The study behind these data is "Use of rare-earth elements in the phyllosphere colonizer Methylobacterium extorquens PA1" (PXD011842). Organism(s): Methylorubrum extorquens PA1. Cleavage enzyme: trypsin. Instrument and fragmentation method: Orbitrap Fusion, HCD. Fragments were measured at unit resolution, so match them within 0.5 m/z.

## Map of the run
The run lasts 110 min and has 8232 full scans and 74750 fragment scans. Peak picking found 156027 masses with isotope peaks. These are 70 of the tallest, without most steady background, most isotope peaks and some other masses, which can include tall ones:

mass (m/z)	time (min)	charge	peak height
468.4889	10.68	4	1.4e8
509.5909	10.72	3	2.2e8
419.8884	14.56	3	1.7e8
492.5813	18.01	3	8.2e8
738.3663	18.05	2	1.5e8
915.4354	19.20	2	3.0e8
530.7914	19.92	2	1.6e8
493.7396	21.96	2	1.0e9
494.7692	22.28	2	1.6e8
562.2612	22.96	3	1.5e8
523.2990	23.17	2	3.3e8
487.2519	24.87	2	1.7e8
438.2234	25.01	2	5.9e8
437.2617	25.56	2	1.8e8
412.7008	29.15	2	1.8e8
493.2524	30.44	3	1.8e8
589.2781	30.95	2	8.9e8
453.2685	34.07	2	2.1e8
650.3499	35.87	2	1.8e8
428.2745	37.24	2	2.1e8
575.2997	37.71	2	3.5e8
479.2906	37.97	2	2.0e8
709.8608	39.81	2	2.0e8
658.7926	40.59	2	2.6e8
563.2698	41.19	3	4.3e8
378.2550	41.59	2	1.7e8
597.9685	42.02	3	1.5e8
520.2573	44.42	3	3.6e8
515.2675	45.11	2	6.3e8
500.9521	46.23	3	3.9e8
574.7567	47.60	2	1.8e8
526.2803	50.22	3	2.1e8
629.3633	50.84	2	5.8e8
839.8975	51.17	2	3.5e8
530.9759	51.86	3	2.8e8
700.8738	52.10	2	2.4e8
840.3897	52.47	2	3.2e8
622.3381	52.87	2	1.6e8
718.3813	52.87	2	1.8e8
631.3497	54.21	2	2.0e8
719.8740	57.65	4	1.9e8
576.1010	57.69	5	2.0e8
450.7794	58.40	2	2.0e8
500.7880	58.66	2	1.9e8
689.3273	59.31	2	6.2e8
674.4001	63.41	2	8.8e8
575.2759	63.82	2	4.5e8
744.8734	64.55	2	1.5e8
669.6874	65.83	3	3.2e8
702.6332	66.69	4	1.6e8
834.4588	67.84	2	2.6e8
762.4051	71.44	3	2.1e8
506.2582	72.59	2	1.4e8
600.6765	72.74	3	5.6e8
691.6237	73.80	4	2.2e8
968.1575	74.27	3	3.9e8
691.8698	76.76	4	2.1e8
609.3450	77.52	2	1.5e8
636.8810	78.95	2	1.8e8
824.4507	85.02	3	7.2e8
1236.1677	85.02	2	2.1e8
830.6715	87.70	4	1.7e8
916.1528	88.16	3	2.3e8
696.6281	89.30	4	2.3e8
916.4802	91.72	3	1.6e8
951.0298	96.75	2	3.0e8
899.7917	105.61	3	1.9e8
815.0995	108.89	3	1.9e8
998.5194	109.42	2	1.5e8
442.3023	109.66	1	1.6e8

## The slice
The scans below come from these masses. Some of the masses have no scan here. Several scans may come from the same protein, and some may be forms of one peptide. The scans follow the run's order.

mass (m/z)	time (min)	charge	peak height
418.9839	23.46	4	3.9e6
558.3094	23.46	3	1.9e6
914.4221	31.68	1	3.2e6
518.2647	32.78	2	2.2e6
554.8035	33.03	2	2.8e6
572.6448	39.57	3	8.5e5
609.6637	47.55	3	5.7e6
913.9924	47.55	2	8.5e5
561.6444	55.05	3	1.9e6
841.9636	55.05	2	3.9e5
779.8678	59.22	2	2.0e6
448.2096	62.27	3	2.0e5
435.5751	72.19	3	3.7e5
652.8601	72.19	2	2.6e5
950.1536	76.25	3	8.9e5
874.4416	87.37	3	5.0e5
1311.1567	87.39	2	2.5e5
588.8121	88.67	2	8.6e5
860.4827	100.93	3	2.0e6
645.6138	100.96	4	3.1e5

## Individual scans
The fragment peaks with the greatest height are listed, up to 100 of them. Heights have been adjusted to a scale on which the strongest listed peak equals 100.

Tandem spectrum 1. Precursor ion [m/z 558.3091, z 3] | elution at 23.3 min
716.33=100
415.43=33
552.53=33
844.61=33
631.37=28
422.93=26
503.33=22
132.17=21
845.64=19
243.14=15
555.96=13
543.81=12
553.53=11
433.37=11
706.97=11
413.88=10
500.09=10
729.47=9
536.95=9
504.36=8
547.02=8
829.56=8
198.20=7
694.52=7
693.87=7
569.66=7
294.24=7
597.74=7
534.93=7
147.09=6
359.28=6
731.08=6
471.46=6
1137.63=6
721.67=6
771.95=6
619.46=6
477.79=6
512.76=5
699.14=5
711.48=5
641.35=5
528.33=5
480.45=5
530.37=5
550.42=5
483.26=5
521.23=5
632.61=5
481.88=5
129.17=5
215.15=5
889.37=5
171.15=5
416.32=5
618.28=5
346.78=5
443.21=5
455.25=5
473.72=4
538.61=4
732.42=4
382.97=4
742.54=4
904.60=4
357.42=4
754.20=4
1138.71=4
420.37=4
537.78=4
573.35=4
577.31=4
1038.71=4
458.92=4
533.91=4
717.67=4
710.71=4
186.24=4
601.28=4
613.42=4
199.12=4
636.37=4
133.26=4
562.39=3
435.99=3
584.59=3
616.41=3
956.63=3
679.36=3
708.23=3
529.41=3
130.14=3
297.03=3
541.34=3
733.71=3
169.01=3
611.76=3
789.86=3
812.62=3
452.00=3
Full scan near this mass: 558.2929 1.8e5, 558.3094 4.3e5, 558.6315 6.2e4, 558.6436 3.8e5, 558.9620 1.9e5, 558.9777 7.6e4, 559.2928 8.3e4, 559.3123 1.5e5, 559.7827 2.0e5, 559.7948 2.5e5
Labelled peaks: 359.28 is y3, 413.88 is b7-H2O²⁺, 415.43 is y8²⁺, 422.93 is b7²⁺, 433.37 is b3, 503.33 is y5, 504.36 is y5 isotope, 530.37 is b4, 536.95 is y10²⁺, 552.53 is precursor-H2O³⁺, 613.42 is y6-H2O, 631.37 is y6, 711.48 is b6-H2O, 729.47 is b6, 732.42 is y7, 829.56 is y8, 844.61 is b7, 845.64 is b7 isotope
Sequence: IYRPAKDPTQSGLAR
Chance of being right: 0.99

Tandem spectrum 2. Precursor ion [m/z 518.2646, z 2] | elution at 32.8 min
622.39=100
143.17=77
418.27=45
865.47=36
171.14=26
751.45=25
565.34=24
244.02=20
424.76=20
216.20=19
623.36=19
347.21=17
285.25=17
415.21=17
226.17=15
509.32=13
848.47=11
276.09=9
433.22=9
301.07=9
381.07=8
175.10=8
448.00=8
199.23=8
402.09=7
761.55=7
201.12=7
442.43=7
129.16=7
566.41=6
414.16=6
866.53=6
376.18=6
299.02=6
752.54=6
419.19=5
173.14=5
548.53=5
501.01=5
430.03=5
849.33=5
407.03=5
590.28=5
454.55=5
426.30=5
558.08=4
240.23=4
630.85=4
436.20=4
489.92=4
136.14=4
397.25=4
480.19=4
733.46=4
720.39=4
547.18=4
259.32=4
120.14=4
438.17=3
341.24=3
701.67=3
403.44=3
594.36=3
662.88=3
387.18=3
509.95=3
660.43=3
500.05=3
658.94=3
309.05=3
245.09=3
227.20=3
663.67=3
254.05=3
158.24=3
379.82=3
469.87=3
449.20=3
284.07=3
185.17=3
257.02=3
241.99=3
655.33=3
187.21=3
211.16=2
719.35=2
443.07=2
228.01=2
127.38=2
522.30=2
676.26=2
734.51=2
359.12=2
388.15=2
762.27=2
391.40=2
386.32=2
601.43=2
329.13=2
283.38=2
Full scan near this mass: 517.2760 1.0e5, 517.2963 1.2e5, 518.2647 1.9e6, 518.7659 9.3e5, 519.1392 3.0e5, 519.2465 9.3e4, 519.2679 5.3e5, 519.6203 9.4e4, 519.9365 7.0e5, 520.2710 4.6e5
Labelled peaks: 120.14 is F immonium, 143.17 is a2, 171.14 is b2, 175.10 is y1, 276.09 is y2, 285.25 is b3, 347.21 is y3, 397.25 is b4-NH3, 414.16 is b4, 418.27 is y4, 419.19 is y4 isotope, 433.22 is y8²⁺, 509.32 is precursor-H2O²⁺, 565.34 is y5, 566.41 is y5 isotope, 622.39 is y6, 623.36 is y6 isotope, 751.45 is y7, 752.54 is y7 isotope, 848.47 is y8-NH3, 849.33 is y8-NH3 isotope, 865.47 is y8, 866.53 is y8 isotope
Sequence: GINEGFAATR
Chance of being right: 0.99

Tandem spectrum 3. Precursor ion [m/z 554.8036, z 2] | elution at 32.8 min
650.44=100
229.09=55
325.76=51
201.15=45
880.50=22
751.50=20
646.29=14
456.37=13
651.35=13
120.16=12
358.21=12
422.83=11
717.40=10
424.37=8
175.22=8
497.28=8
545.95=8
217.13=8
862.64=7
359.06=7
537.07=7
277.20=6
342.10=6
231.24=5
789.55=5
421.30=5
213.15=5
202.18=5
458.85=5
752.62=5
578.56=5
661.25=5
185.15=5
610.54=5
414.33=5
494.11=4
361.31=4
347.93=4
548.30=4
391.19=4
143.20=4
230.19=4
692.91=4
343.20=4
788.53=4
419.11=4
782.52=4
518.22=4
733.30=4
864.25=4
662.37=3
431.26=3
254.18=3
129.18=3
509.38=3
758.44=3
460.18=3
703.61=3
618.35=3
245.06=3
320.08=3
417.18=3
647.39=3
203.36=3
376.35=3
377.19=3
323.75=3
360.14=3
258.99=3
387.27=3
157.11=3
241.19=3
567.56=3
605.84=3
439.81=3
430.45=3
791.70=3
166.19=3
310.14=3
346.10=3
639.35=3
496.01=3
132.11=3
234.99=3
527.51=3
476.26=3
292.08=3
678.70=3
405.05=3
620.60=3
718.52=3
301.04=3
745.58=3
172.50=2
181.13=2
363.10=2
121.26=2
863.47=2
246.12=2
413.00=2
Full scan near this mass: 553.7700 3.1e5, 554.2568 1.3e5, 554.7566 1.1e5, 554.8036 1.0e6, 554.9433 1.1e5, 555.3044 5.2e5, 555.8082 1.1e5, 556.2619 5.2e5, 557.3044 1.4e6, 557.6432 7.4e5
Labelled peaks: 157.11 is y1-H2O, 175.22 is y1, 201.15 is a2, 229.09 is b2, 325.76 is y6²⁺, 358.21 is b3, 431.26 is a4, 456.37 is y4, 650.44 is y6, 651.35 is y6 isotope, 751.50 is y7, 752.62 is y7 isotope, 880.50 is y8
Sequence: VEETPPPIAR
Chance of being right: 0.99

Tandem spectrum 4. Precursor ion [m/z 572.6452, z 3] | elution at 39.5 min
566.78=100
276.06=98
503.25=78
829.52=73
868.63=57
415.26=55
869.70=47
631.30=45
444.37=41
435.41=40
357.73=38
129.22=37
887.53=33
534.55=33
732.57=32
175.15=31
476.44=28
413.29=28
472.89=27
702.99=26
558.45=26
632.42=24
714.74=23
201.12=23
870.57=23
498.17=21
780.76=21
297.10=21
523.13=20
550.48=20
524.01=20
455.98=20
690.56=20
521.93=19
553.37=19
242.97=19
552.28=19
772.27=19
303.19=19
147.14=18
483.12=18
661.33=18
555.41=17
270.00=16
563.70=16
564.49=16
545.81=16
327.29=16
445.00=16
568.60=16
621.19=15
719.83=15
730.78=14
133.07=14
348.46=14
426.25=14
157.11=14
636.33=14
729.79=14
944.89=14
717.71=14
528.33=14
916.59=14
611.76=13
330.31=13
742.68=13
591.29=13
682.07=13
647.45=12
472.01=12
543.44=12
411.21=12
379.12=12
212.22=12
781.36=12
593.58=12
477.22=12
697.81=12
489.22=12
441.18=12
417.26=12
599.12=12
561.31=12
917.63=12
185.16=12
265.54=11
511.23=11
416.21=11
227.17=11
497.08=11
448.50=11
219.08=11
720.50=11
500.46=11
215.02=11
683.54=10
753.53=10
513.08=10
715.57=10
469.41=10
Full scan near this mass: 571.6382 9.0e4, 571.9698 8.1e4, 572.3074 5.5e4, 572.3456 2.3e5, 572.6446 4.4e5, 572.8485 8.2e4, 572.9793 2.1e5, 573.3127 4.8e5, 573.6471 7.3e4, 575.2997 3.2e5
Against scan 1, the neutral mass is about 43.01 Da heavier. Recurring here: scan 1's y5, y6, y7, y8 and y8²⁺. Shifted by that mass, divided by the ion's charge: scan 1's b3 to 476.44, b7 to 887.53, b7²⁺ to 444.37.
Labelled peaks: 129.22 is a1, 157.11 is b1 or y1-H2O, 175.15 is y1, 415.26 is y8²⁺, 435.41 is b7-H2O²⁺, 444.37 is b7²⁺, 472.89 is y9²⁺, 476.44 is b3, 503.25 is y5, 534.55 is b9-H2O²⁺, 543.44 is b9²⁺, 566.78 is precursor-H2O³⁺, 621.19 is y12²⁺, 631.30 is y6, 632.42 is y6 isotope, 732.57 is y7, 780.76 is y14²⁺, 829.52 is y8, 887.53 is b7
Sequence: [Carbamyl]-IYRPAKDPTQSGLAR
Chance of being right: 0.55
Next best: IYRPAK[Carbamyl]DPTQSGLAR 0.25

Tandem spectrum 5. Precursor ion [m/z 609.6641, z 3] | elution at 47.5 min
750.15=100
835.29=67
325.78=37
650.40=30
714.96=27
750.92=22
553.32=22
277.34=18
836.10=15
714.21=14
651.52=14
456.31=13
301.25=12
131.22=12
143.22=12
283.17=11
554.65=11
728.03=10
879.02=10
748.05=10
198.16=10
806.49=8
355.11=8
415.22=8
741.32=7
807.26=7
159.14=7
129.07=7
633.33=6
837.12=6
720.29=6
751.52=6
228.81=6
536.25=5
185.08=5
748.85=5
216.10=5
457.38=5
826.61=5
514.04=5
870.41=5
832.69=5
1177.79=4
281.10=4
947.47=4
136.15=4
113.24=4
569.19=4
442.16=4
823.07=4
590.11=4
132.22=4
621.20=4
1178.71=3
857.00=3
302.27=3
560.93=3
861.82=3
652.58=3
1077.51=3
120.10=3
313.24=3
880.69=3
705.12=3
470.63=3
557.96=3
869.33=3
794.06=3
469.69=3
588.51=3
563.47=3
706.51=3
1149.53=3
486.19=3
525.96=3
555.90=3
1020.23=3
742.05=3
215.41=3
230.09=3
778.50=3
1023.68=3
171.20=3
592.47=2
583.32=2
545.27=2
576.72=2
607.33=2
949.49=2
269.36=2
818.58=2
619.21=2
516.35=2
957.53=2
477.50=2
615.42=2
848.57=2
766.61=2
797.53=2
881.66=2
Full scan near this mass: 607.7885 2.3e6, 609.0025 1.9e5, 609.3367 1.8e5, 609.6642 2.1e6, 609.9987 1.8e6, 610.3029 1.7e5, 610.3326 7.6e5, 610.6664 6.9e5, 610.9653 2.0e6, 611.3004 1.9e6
Against scan 3, this peptide measures about 718.38 Da heavier. The peaks in common include scan 3's y4, y6, y6²⁺ and y7. Shifted by that mass: scan 3's b2 to 947.47 (b9 here).
Labelled peaks: 131.22 is a2, 136.15 is Y immonium, 159.14 is b2, 198.16 is b3-H2O, 216.10 is b3, 277.34 is y5²⁺, 301.25 is a4, 325.78 is y6²⁺, 456.31 is y4, 457.38 is y4 isotope, 553.32 is y5, 554.65 is y10²⁺, 650.40 is y6, 651.52 is y6 isotope, 714.21 is y12²⁺, 750.15 is y13²⁺, 751.52 is y7, 806.49 is y14²⁺, 835.29 is y15²⁺, 947.47 is b9
Sequence: ASGIAYRVEETPPPIAR
Chance of being right: 0.99

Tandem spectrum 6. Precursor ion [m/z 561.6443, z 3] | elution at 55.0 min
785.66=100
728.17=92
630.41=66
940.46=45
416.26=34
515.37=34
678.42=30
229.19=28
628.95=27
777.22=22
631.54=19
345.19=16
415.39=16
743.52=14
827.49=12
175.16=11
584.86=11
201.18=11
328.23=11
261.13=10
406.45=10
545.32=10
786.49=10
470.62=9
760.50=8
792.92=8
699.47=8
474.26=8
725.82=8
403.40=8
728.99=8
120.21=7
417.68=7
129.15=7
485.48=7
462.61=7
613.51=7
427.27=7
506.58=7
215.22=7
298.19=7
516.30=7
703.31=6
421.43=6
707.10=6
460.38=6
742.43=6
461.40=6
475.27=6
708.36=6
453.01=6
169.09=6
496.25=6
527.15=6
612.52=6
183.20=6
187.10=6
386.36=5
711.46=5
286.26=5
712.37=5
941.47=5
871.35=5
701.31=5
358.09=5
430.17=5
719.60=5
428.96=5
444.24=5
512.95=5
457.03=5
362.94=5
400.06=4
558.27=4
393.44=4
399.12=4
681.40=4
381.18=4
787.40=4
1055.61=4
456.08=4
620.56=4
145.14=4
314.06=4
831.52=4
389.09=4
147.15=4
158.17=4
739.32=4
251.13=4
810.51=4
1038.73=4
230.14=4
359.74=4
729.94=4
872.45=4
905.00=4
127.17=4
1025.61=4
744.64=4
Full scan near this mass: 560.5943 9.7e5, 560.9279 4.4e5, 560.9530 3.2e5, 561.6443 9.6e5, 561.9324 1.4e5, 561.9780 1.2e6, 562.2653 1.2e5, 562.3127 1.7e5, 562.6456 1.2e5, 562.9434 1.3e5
Labelled peaks: 158.17 is y1-NH3, 175.16 is y1, 201.18 is a2, 229.19 is b2, 328.23 is b3, 345.19 is y3, 416.26 is y4, 427.27 is b4, 470.62 is b8²⁺, 515.37 is y5, 516.30 is y5 isotope, 584.86 is b10²⁺, 628.95 is y11²⁺, 630.41 is y6, 631.54 is y6 isotope, 678.42 is y12²⁺, 728.17 is y13²⁺, 743.52 is y7, 744.64 is y7 isotope, 785.66 is y14²⁺, 940.46 is b8, 941.47 is b8 isotope
Sequence: IDVVRNDQIDVAGIR
Chance of being right: 0.99

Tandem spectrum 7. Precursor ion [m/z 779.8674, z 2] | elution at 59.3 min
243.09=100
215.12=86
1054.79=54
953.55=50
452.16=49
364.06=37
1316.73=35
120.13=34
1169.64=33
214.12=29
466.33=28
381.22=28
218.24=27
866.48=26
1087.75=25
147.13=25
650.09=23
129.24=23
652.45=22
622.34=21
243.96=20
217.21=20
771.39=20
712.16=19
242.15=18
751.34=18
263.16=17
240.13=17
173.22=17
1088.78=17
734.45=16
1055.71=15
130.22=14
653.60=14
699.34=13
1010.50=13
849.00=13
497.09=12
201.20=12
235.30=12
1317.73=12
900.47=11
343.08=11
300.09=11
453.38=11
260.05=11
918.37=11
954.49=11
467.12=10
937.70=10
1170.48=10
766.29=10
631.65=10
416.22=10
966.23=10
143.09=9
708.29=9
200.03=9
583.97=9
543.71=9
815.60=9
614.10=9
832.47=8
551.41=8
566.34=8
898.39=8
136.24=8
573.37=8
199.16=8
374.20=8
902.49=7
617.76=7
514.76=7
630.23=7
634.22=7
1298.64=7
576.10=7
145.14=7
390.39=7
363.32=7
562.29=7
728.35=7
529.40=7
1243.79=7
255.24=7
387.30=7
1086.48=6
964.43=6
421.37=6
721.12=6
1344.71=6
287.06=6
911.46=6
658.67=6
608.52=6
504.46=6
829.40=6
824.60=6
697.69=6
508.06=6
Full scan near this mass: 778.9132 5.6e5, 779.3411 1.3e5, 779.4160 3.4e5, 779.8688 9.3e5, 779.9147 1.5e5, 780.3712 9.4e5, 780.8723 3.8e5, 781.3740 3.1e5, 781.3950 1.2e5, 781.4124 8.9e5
Labelled peaks: 120.13 is F immonium, 129.24 is y1-H2O, 136.24 is Y immonium, 147.13 is y1, 201.20 is y2-NH3, 215.12 is a2, 218.24 is y2, 243.09 is b2, 363.32 is y3-H2O, 381.22 is y3, 390.39 is b3, 452.16 is y4, 551.41 is y5, 622.34 is y6, 734.45 is y7-NH3, 751.34 is y7, 866.48 is y8, 953.55 is y9, 954.49 is y9 isotope, 1054.79 is y10, 1055.71 is y10 isotope, 1169.64 is y11, 1170.48 is y11 isotope, 1298.64 is y12-H2O, 1316.73 is y12, 1317.73 is y12 isotope
Sequence: LEFDTSDEAVAYAK
Chance of being right: 0.99

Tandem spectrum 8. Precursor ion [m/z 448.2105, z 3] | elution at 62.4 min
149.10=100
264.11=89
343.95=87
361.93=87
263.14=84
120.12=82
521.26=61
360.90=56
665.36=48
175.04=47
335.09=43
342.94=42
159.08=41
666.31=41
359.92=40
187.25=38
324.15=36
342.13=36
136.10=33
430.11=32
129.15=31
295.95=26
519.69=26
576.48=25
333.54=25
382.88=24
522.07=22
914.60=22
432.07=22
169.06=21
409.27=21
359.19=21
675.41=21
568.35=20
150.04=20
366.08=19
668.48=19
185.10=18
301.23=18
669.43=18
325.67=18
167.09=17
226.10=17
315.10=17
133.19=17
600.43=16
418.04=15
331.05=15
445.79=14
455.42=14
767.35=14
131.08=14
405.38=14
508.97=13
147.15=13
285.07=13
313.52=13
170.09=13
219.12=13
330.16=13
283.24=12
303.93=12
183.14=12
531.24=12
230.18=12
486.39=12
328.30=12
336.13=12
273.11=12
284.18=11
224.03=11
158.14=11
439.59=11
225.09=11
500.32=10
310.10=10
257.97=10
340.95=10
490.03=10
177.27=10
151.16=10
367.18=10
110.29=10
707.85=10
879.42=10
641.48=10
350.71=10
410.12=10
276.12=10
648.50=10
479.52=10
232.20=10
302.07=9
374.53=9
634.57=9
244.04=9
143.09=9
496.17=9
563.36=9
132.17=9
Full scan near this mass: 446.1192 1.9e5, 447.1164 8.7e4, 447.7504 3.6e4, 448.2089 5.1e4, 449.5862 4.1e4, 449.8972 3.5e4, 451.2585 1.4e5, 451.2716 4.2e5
Labelled peaks: 110.29 is H immonium, 120.12 is F immonium, 129.15 is b2, 136.10 is Y immonium, 159.08 is W immonium, 175.04 is y1, 264.11 is a3, 335.09 is y2, 521.26 is y3, 522.07 is y3 isotope, 668.48 is y4, 675.41 is b6, 767.35 is y5, 914.60 is y6
Sequence: GAYHFVFWC[Carbamidomethyl]R
Chance of being right: 0.99

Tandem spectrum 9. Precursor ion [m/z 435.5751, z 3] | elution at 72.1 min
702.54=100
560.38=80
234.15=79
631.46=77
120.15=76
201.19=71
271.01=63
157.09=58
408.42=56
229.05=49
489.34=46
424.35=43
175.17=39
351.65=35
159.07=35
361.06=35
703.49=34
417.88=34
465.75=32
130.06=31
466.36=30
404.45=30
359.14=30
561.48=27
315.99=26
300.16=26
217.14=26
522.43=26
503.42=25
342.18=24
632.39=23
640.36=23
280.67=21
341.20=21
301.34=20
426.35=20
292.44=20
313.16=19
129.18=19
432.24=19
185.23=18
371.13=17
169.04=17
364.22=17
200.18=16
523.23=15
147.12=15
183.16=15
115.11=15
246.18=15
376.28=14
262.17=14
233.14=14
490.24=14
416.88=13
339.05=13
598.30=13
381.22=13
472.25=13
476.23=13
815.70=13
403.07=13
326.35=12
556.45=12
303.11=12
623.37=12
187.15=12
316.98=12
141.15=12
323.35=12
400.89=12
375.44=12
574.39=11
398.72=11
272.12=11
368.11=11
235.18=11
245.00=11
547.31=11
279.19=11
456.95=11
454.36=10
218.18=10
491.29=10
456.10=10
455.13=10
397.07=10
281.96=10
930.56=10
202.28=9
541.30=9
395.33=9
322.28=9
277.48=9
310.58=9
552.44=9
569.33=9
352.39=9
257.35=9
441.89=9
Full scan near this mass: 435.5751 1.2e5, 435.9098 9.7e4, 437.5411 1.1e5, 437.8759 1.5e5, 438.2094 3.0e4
Labelled peaks: 120.15 is F immonium, 147.12 is y1, 159.07 is W immonium, 234.15 is a2, 262.17 is b2, 303.11 is y2, 351.65 is y6²⁺, 408.42 is y7²⁺, 465.75 is y8²⁺, 472.25 is b4-H2O or y3-NH3, 489.34 is y3, 522.43 is y9²⁺, 560.38 is y4, 561.48 is y4 isotope, 631.46 is y5, 632.39 is y5 isotope, 702.54 is y6, 703.49 is y6 isotope, 930.56 is y8
Sequence: NFLDIAAAWRK
Chance of being right: 0.99

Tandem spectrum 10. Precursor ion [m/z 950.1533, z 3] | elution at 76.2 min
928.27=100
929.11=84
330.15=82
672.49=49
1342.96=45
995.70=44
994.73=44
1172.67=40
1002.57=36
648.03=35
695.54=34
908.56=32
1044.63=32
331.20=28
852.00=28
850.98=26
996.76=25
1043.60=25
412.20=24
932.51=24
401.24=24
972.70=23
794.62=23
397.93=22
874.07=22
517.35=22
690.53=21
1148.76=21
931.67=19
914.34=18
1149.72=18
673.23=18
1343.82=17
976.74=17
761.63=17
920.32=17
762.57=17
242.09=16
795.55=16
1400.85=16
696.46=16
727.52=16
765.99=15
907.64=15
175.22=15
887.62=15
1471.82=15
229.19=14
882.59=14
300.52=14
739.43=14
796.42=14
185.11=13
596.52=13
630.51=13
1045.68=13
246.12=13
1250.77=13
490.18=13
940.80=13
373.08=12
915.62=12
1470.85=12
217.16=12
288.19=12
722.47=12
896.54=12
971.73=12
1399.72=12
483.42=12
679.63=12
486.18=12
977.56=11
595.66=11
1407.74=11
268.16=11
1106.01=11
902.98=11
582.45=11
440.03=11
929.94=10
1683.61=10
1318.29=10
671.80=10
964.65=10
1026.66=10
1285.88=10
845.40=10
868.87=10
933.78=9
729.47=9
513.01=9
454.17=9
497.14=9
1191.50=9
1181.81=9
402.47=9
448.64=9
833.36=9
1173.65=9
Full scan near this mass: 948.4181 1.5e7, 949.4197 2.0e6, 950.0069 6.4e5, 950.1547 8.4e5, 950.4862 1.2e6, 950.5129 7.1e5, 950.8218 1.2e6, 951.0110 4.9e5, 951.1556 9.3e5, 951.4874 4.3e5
Labelled peaks: 175.22 is y1, 397.93 is b8²⁺, 582.45 is b6, 695.54 is b7, 696.46 is b7 isotope, 722.47 is y13²⁺, 761.63 is y6, 794.62 is b8, 907.64 is b9, 928.27 is y17²⁺, 931.67 is y8, 971.73 is y18²⁺, 976.74 is b10-H2O, 977.56 is b10-H2O isotope, 994.73 is b10, 1002.57 is y9, 1044.63 is b21²⁺, 1148.76 is b12, 1149.72 is b12 isotope, 1342.96 is y12, 1343.82 is y12 isotope
Sequence: ARAPDALVLSPGPC[Carbamidomethyl]TPNEAGIC[Carbamidomethyl]LDVVR
Chance of being right: 0.99

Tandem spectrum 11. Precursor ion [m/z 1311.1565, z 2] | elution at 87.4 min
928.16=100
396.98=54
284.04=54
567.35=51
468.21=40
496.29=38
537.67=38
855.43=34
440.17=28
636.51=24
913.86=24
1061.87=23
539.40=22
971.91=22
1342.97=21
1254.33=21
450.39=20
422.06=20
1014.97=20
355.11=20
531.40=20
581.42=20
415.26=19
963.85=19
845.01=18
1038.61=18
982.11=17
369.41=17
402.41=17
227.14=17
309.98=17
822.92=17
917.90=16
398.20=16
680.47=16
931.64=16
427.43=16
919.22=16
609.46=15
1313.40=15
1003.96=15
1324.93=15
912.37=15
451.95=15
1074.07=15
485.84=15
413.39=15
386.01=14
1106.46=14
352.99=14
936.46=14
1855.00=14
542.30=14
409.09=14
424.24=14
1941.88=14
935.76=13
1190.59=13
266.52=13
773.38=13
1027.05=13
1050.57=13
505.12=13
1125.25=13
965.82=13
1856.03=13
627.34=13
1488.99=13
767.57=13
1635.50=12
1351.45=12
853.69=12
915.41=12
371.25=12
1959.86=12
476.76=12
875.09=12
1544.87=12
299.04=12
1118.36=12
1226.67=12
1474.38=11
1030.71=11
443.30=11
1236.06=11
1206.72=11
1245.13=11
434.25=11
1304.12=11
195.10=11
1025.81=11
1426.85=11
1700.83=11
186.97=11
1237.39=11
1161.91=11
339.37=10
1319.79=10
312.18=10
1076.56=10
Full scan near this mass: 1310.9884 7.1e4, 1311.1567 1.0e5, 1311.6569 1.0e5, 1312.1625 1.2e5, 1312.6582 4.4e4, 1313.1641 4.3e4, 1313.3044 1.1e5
Against scan 10, this peptide measures about 227.14 Da lighter. Shared peaks include scan 10's y8 and y17²⁺. Shifted by that mass: scan 10's b6 to 355.11 (b4 here), b7 to 468.21 (b5 here), b8 to 567.35 (b6 here), b9 to 680.47 (b7 here), b10 to 767.57 (b8 here).
Labelled peaks: 284.04 is b3, 355.11 is b4, 440.17 is a5, 468.21 is b5, 539.40 is a6, 567.35 is b6, 680.47 is b7, 767.57 is b8, 928.16 is y17²⁺, 931.64 is y8, 1700.83 is y15, 1855.00 is y17, 1856.03 is y17 isotope, 1941.88 is y18
Sequence: APDALVLSPGPC[Carbamidomethyl]TPNEAGIC[Carbamidomethyl]LDVVR
Chance of being right: 0.90

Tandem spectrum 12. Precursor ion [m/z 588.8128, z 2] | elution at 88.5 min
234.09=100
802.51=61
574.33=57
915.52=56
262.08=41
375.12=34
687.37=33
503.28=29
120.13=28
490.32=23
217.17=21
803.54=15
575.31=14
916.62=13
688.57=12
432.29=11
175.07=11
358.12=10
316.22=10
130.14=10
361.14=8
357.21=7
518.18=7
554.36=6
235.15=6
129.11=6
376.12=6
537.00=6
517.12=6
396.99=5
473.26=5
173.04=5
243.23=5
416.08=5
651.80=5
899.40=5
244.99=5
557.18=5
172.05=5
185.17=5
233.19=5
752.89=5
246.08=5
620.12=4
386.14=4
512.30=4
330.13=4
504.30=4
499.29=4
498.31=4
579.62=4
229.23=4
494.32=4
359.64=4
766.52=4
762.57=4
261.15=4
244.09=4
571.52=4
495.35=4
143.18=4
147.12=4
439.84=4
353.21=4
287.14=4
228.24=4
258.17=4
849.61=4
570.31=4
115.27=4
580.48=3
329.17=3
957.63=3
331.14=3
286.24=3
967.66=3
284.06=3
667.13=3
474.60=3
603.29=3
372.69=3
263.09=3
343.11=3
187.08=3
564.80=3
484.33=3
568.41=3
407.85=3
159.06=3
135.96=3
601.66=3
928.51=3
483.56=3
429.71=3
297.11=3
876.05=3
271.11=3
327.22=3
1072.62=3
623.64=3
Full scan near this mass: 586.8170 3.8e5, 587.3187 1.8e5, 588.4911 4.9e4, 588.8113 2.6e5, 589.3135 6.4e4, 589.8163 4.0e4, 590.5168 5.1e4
Against scan 9, the neutral mass is about 128.09 Da lighter. Recurring here: scan 9's b2. Moved by the same mass: scan 9's y2 to 175.07 (y1 here), y3 to 361.14 (y2 here), y4 to 432.29 (y3 here), y5 to 503.28 (y4 here), y6 to 574.33 (y5 here).
Labelled peaks: 120.13 is F immonium, 159.06 is W immonium, 175.07 is y1, 234.09 is a2, 262.08 is b2, 357.21 is b3-H2O, 358.12 is b3-NH3, 361.14 is y2, 375.12 is b3, 376.12 is b3 isotope, 432.29 is y3, 473.26 is b4-NH3, 490.32 is b4, 503.28 is y4, 504.30 is y4 isotope, 574.33 is y5, 575.31 is y5 isotope, 603.29 is b5, 687.37 is y6, 688.57 is y6 isotope, 802.51 is y7, 803.54 is y7 isotope, 915.52 is y8, 916.62 is y8 isotope
Sequence: NFLDIAAAWR
Chance of being right: 0.99

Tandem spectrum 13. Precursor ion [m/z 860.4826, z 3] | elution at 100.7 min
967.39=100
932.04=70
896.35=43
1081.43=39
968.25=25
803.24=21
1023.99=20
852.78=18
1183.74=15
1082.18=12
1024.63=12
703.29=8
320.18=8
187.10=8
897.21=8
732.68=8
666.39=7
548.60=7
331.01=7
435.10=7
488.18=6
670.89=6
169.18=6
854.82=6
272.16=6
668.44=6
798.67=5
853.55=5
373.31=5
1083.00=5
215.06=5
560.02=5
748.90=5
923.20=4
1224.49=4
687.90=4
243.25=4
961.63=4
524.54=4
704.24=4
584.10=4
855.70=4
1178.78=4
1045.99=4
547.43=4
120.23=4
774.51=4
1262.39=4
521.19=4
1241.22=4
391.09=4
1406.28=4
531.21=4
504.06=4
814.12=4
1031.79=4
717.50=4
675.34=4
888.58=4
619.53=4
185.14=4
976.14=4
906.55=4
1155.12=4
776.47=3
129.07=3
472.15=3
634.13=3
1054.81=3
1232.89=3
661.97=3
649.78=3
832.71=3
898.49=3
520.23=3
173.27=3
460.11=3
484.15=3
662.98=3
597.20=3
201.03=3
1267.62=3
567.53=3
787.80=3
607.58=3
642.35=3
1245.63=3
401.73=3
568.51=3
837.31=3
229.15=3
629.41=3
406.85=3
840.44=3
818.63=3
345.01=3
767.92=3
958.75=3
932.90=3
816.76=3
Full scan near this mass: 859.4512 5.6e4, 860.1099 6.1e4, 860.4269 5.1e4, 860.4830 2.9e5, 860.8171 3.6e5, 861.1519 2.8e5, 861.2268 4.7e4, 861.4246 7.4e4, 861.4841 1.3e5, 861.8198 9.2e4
Labelled peaks: 187.10 is a2, 272.16 is b3, 531.21 is y5, 703.29 is y13²⁺, 803.24 is y15²⁺, 852.78 is y16²⁺, 896.35 is y17²⁺, 932.04 is y18²⁺, 967.39 is y9 or y19²⁺, 1023.99 is y20²⁺, 1024.63 is b20²⁺, 1178.78 is y11, 1245.63 is b13
Sequence: VDGFDLAASVAQARPNLPILIVSGR
Chance of being right: 0.99

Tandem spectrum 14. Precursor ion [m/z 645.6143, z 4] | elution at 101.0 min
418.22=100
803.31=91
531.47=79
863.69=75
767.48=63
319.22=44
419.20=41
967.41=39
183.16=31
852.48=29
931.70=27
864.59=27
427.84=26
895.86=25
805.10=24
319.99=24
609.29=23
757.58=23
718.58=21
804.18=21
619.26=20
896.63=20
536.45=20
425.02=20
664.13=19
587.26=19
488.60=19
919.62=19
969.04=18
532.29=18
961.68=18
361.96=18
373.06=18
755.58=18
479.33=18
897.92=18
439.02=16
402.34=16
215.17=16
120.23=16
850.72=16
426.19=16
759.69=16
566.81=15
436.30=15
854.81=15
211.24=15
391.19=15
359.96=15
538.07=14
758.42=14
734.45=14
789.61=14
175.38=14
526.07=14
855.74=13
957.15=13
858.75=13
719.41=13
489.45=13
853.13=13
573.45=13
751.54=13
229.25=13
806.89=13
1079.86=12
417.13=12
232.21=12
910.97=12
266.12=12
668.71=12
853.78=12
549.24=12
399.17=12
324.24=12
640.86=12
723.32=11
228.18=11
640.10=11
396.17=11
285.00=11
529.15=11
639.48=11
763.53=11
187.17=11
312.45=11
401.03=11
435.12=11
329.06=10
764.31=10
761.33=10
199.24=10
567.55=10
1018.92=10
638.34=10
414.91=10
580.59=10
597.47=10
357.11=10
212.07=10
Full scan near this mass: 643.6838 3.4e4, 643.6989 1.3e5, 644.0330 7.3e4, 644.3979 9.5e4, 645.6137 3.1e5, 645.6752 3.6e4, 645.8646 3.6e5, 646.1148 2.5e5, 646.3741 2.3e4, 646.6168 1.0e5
Same neutral mass as scan 13, at another charge and at about the same time. The peaks in common include that scan's y5, y15²⁺, y16²⁺ and y18²⁺.
Labelled peaks: 120.23 is F immonium, 187.17 is a2, 215.17 is b2, 232.21 is y2, 319.22 is y3, 418.22 is y4, 531.47 is y5, 532.29 is y5 isotope, 757.58 is y7, 758.42 is y7 isotope, 767.48 is y14²⁺, 803.31 is y15²⁺, 806.89 is b16²⁺, 852.48 is y16²⁺, 863.69 is b17²⁺, 931.70 is y18²⁺, 967.41 is y19²⁺
Sequence: VDGFDLAASVAQARPNLPILIVSGR
Chance of being right: 0.98

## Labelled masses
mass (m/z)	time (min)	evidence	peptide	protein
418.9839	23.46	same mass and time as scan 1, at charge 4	IYRPAKDPTQSGLAR	ETC complex I subunit (A0A1S1P4B8)
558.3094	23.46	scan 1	IYRPAKDPTQSGLAR	ETC complex I subunit (A0A1S1P4B8)
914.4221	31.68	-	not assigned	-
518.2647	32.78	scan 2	GINEGFAATR	Aminodeoxychorismate/anthranilate synthase component II (A0AAX3WH25)
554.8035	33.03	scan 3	VEETPPPIAR	ETC complex I subunit (A0A1S1P4B8)
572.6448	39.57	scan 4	[Carbamyl]-IYRPAKDPTQSGLAR (uncertain)	ETC complex I subunit (A0A1S1P4B8), if the peptide is right
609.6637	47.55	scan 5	ASGIAYRVEETPPPIAR	ETC complex I subunit (A0A1S1P4B8)
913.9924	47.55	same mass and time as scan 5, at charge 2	ASGIAYRVEETPPPIAR	ETC complex I subunit (A0A1S1P4B8)
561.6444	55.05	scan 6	IDVVRNDQIDVAGIR	Aminodeoxychorismate/anthranilate synthase component II (A0AAX3WH25)
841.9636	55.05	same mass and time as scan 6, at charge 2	IDVVRNDQIDVAGIR	Aminodeoxychorismate/anthranilate synthase component II (A0AAX3WH25)
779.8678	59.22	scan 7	LEFDTSDEAVAYAK	ETC complex I subunit (A0A1S1P4B8)
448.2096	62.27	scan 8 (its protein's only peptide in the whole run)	GAYHFVFWC[Carbamidomethyl]R	Glycoside hydrolase (A0A1S1PA45) (rests on one peptide)
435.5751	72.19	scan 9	NFLDIAAAWRK	Aminodeoxychorismate/anthranilate synthase component II (A0AAX3WH25)
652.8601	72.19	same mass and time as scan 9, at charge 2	NFLDIAAAWRK	Aminodeoxychorismate/anthranilate synthase component II (A0AAX3WH25)
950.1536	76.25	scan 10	ARAPDALVLSPGPC[Carbamidomethyl]TPNEAGIC[Carbamidomethyl]LDVVR	Aminodeoxychorismate/anthranilate synthase component II (A0AAX3WH25)
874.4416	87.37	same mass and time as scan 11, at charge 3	APDALVLSPGPC[Carbamidomethyl]TPNEAGIC[Carbamidomethyl]LDVVR	Aminodeoxychorismate/anthranilate synthase component II (A0AAX3WH25)
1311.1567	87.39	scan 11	APDALVLSPGPC[Carbamidomethyl]TPNEAGIC[Carbamidomethyl]LDVVR	Aminodeoxychorismate/anthranilate synthase component II (A0AAX3WH25)
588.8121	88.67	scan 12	NFLDIAAAWR	Aminodeoxychorismate/anthranilate synthase component II (A0AAX3WH25)
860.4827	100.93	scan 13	VDGFDLAASVAQARPNLPILIVSGR	Response regulator (A0A1S1P836)
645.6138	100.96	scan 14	VDGFDLAASVAQARPNLPILIVSGR	Response regulator (A0A1S1P836)

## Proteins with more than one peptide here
- Scans 1, 3, 5 and 7: 4 peptides of ETC complex I subunit (BK022_03090, A0A1S1P4B8, Methylorubrum extorquens). These scans cover residues 6-20 and 54-84 of its 103 residues. Scan 4 may belong here too.
- Scans 2, 6, 9, 10, 11 and 12: 6 peptides of Aminodeoxychorismate/anthranilate synthase component II (KEC54_26710, A0AAX3WH25, Methylorubrum extorquens). These scans cover residues 28-69, 119-128 and 184-194 of its 200 residues.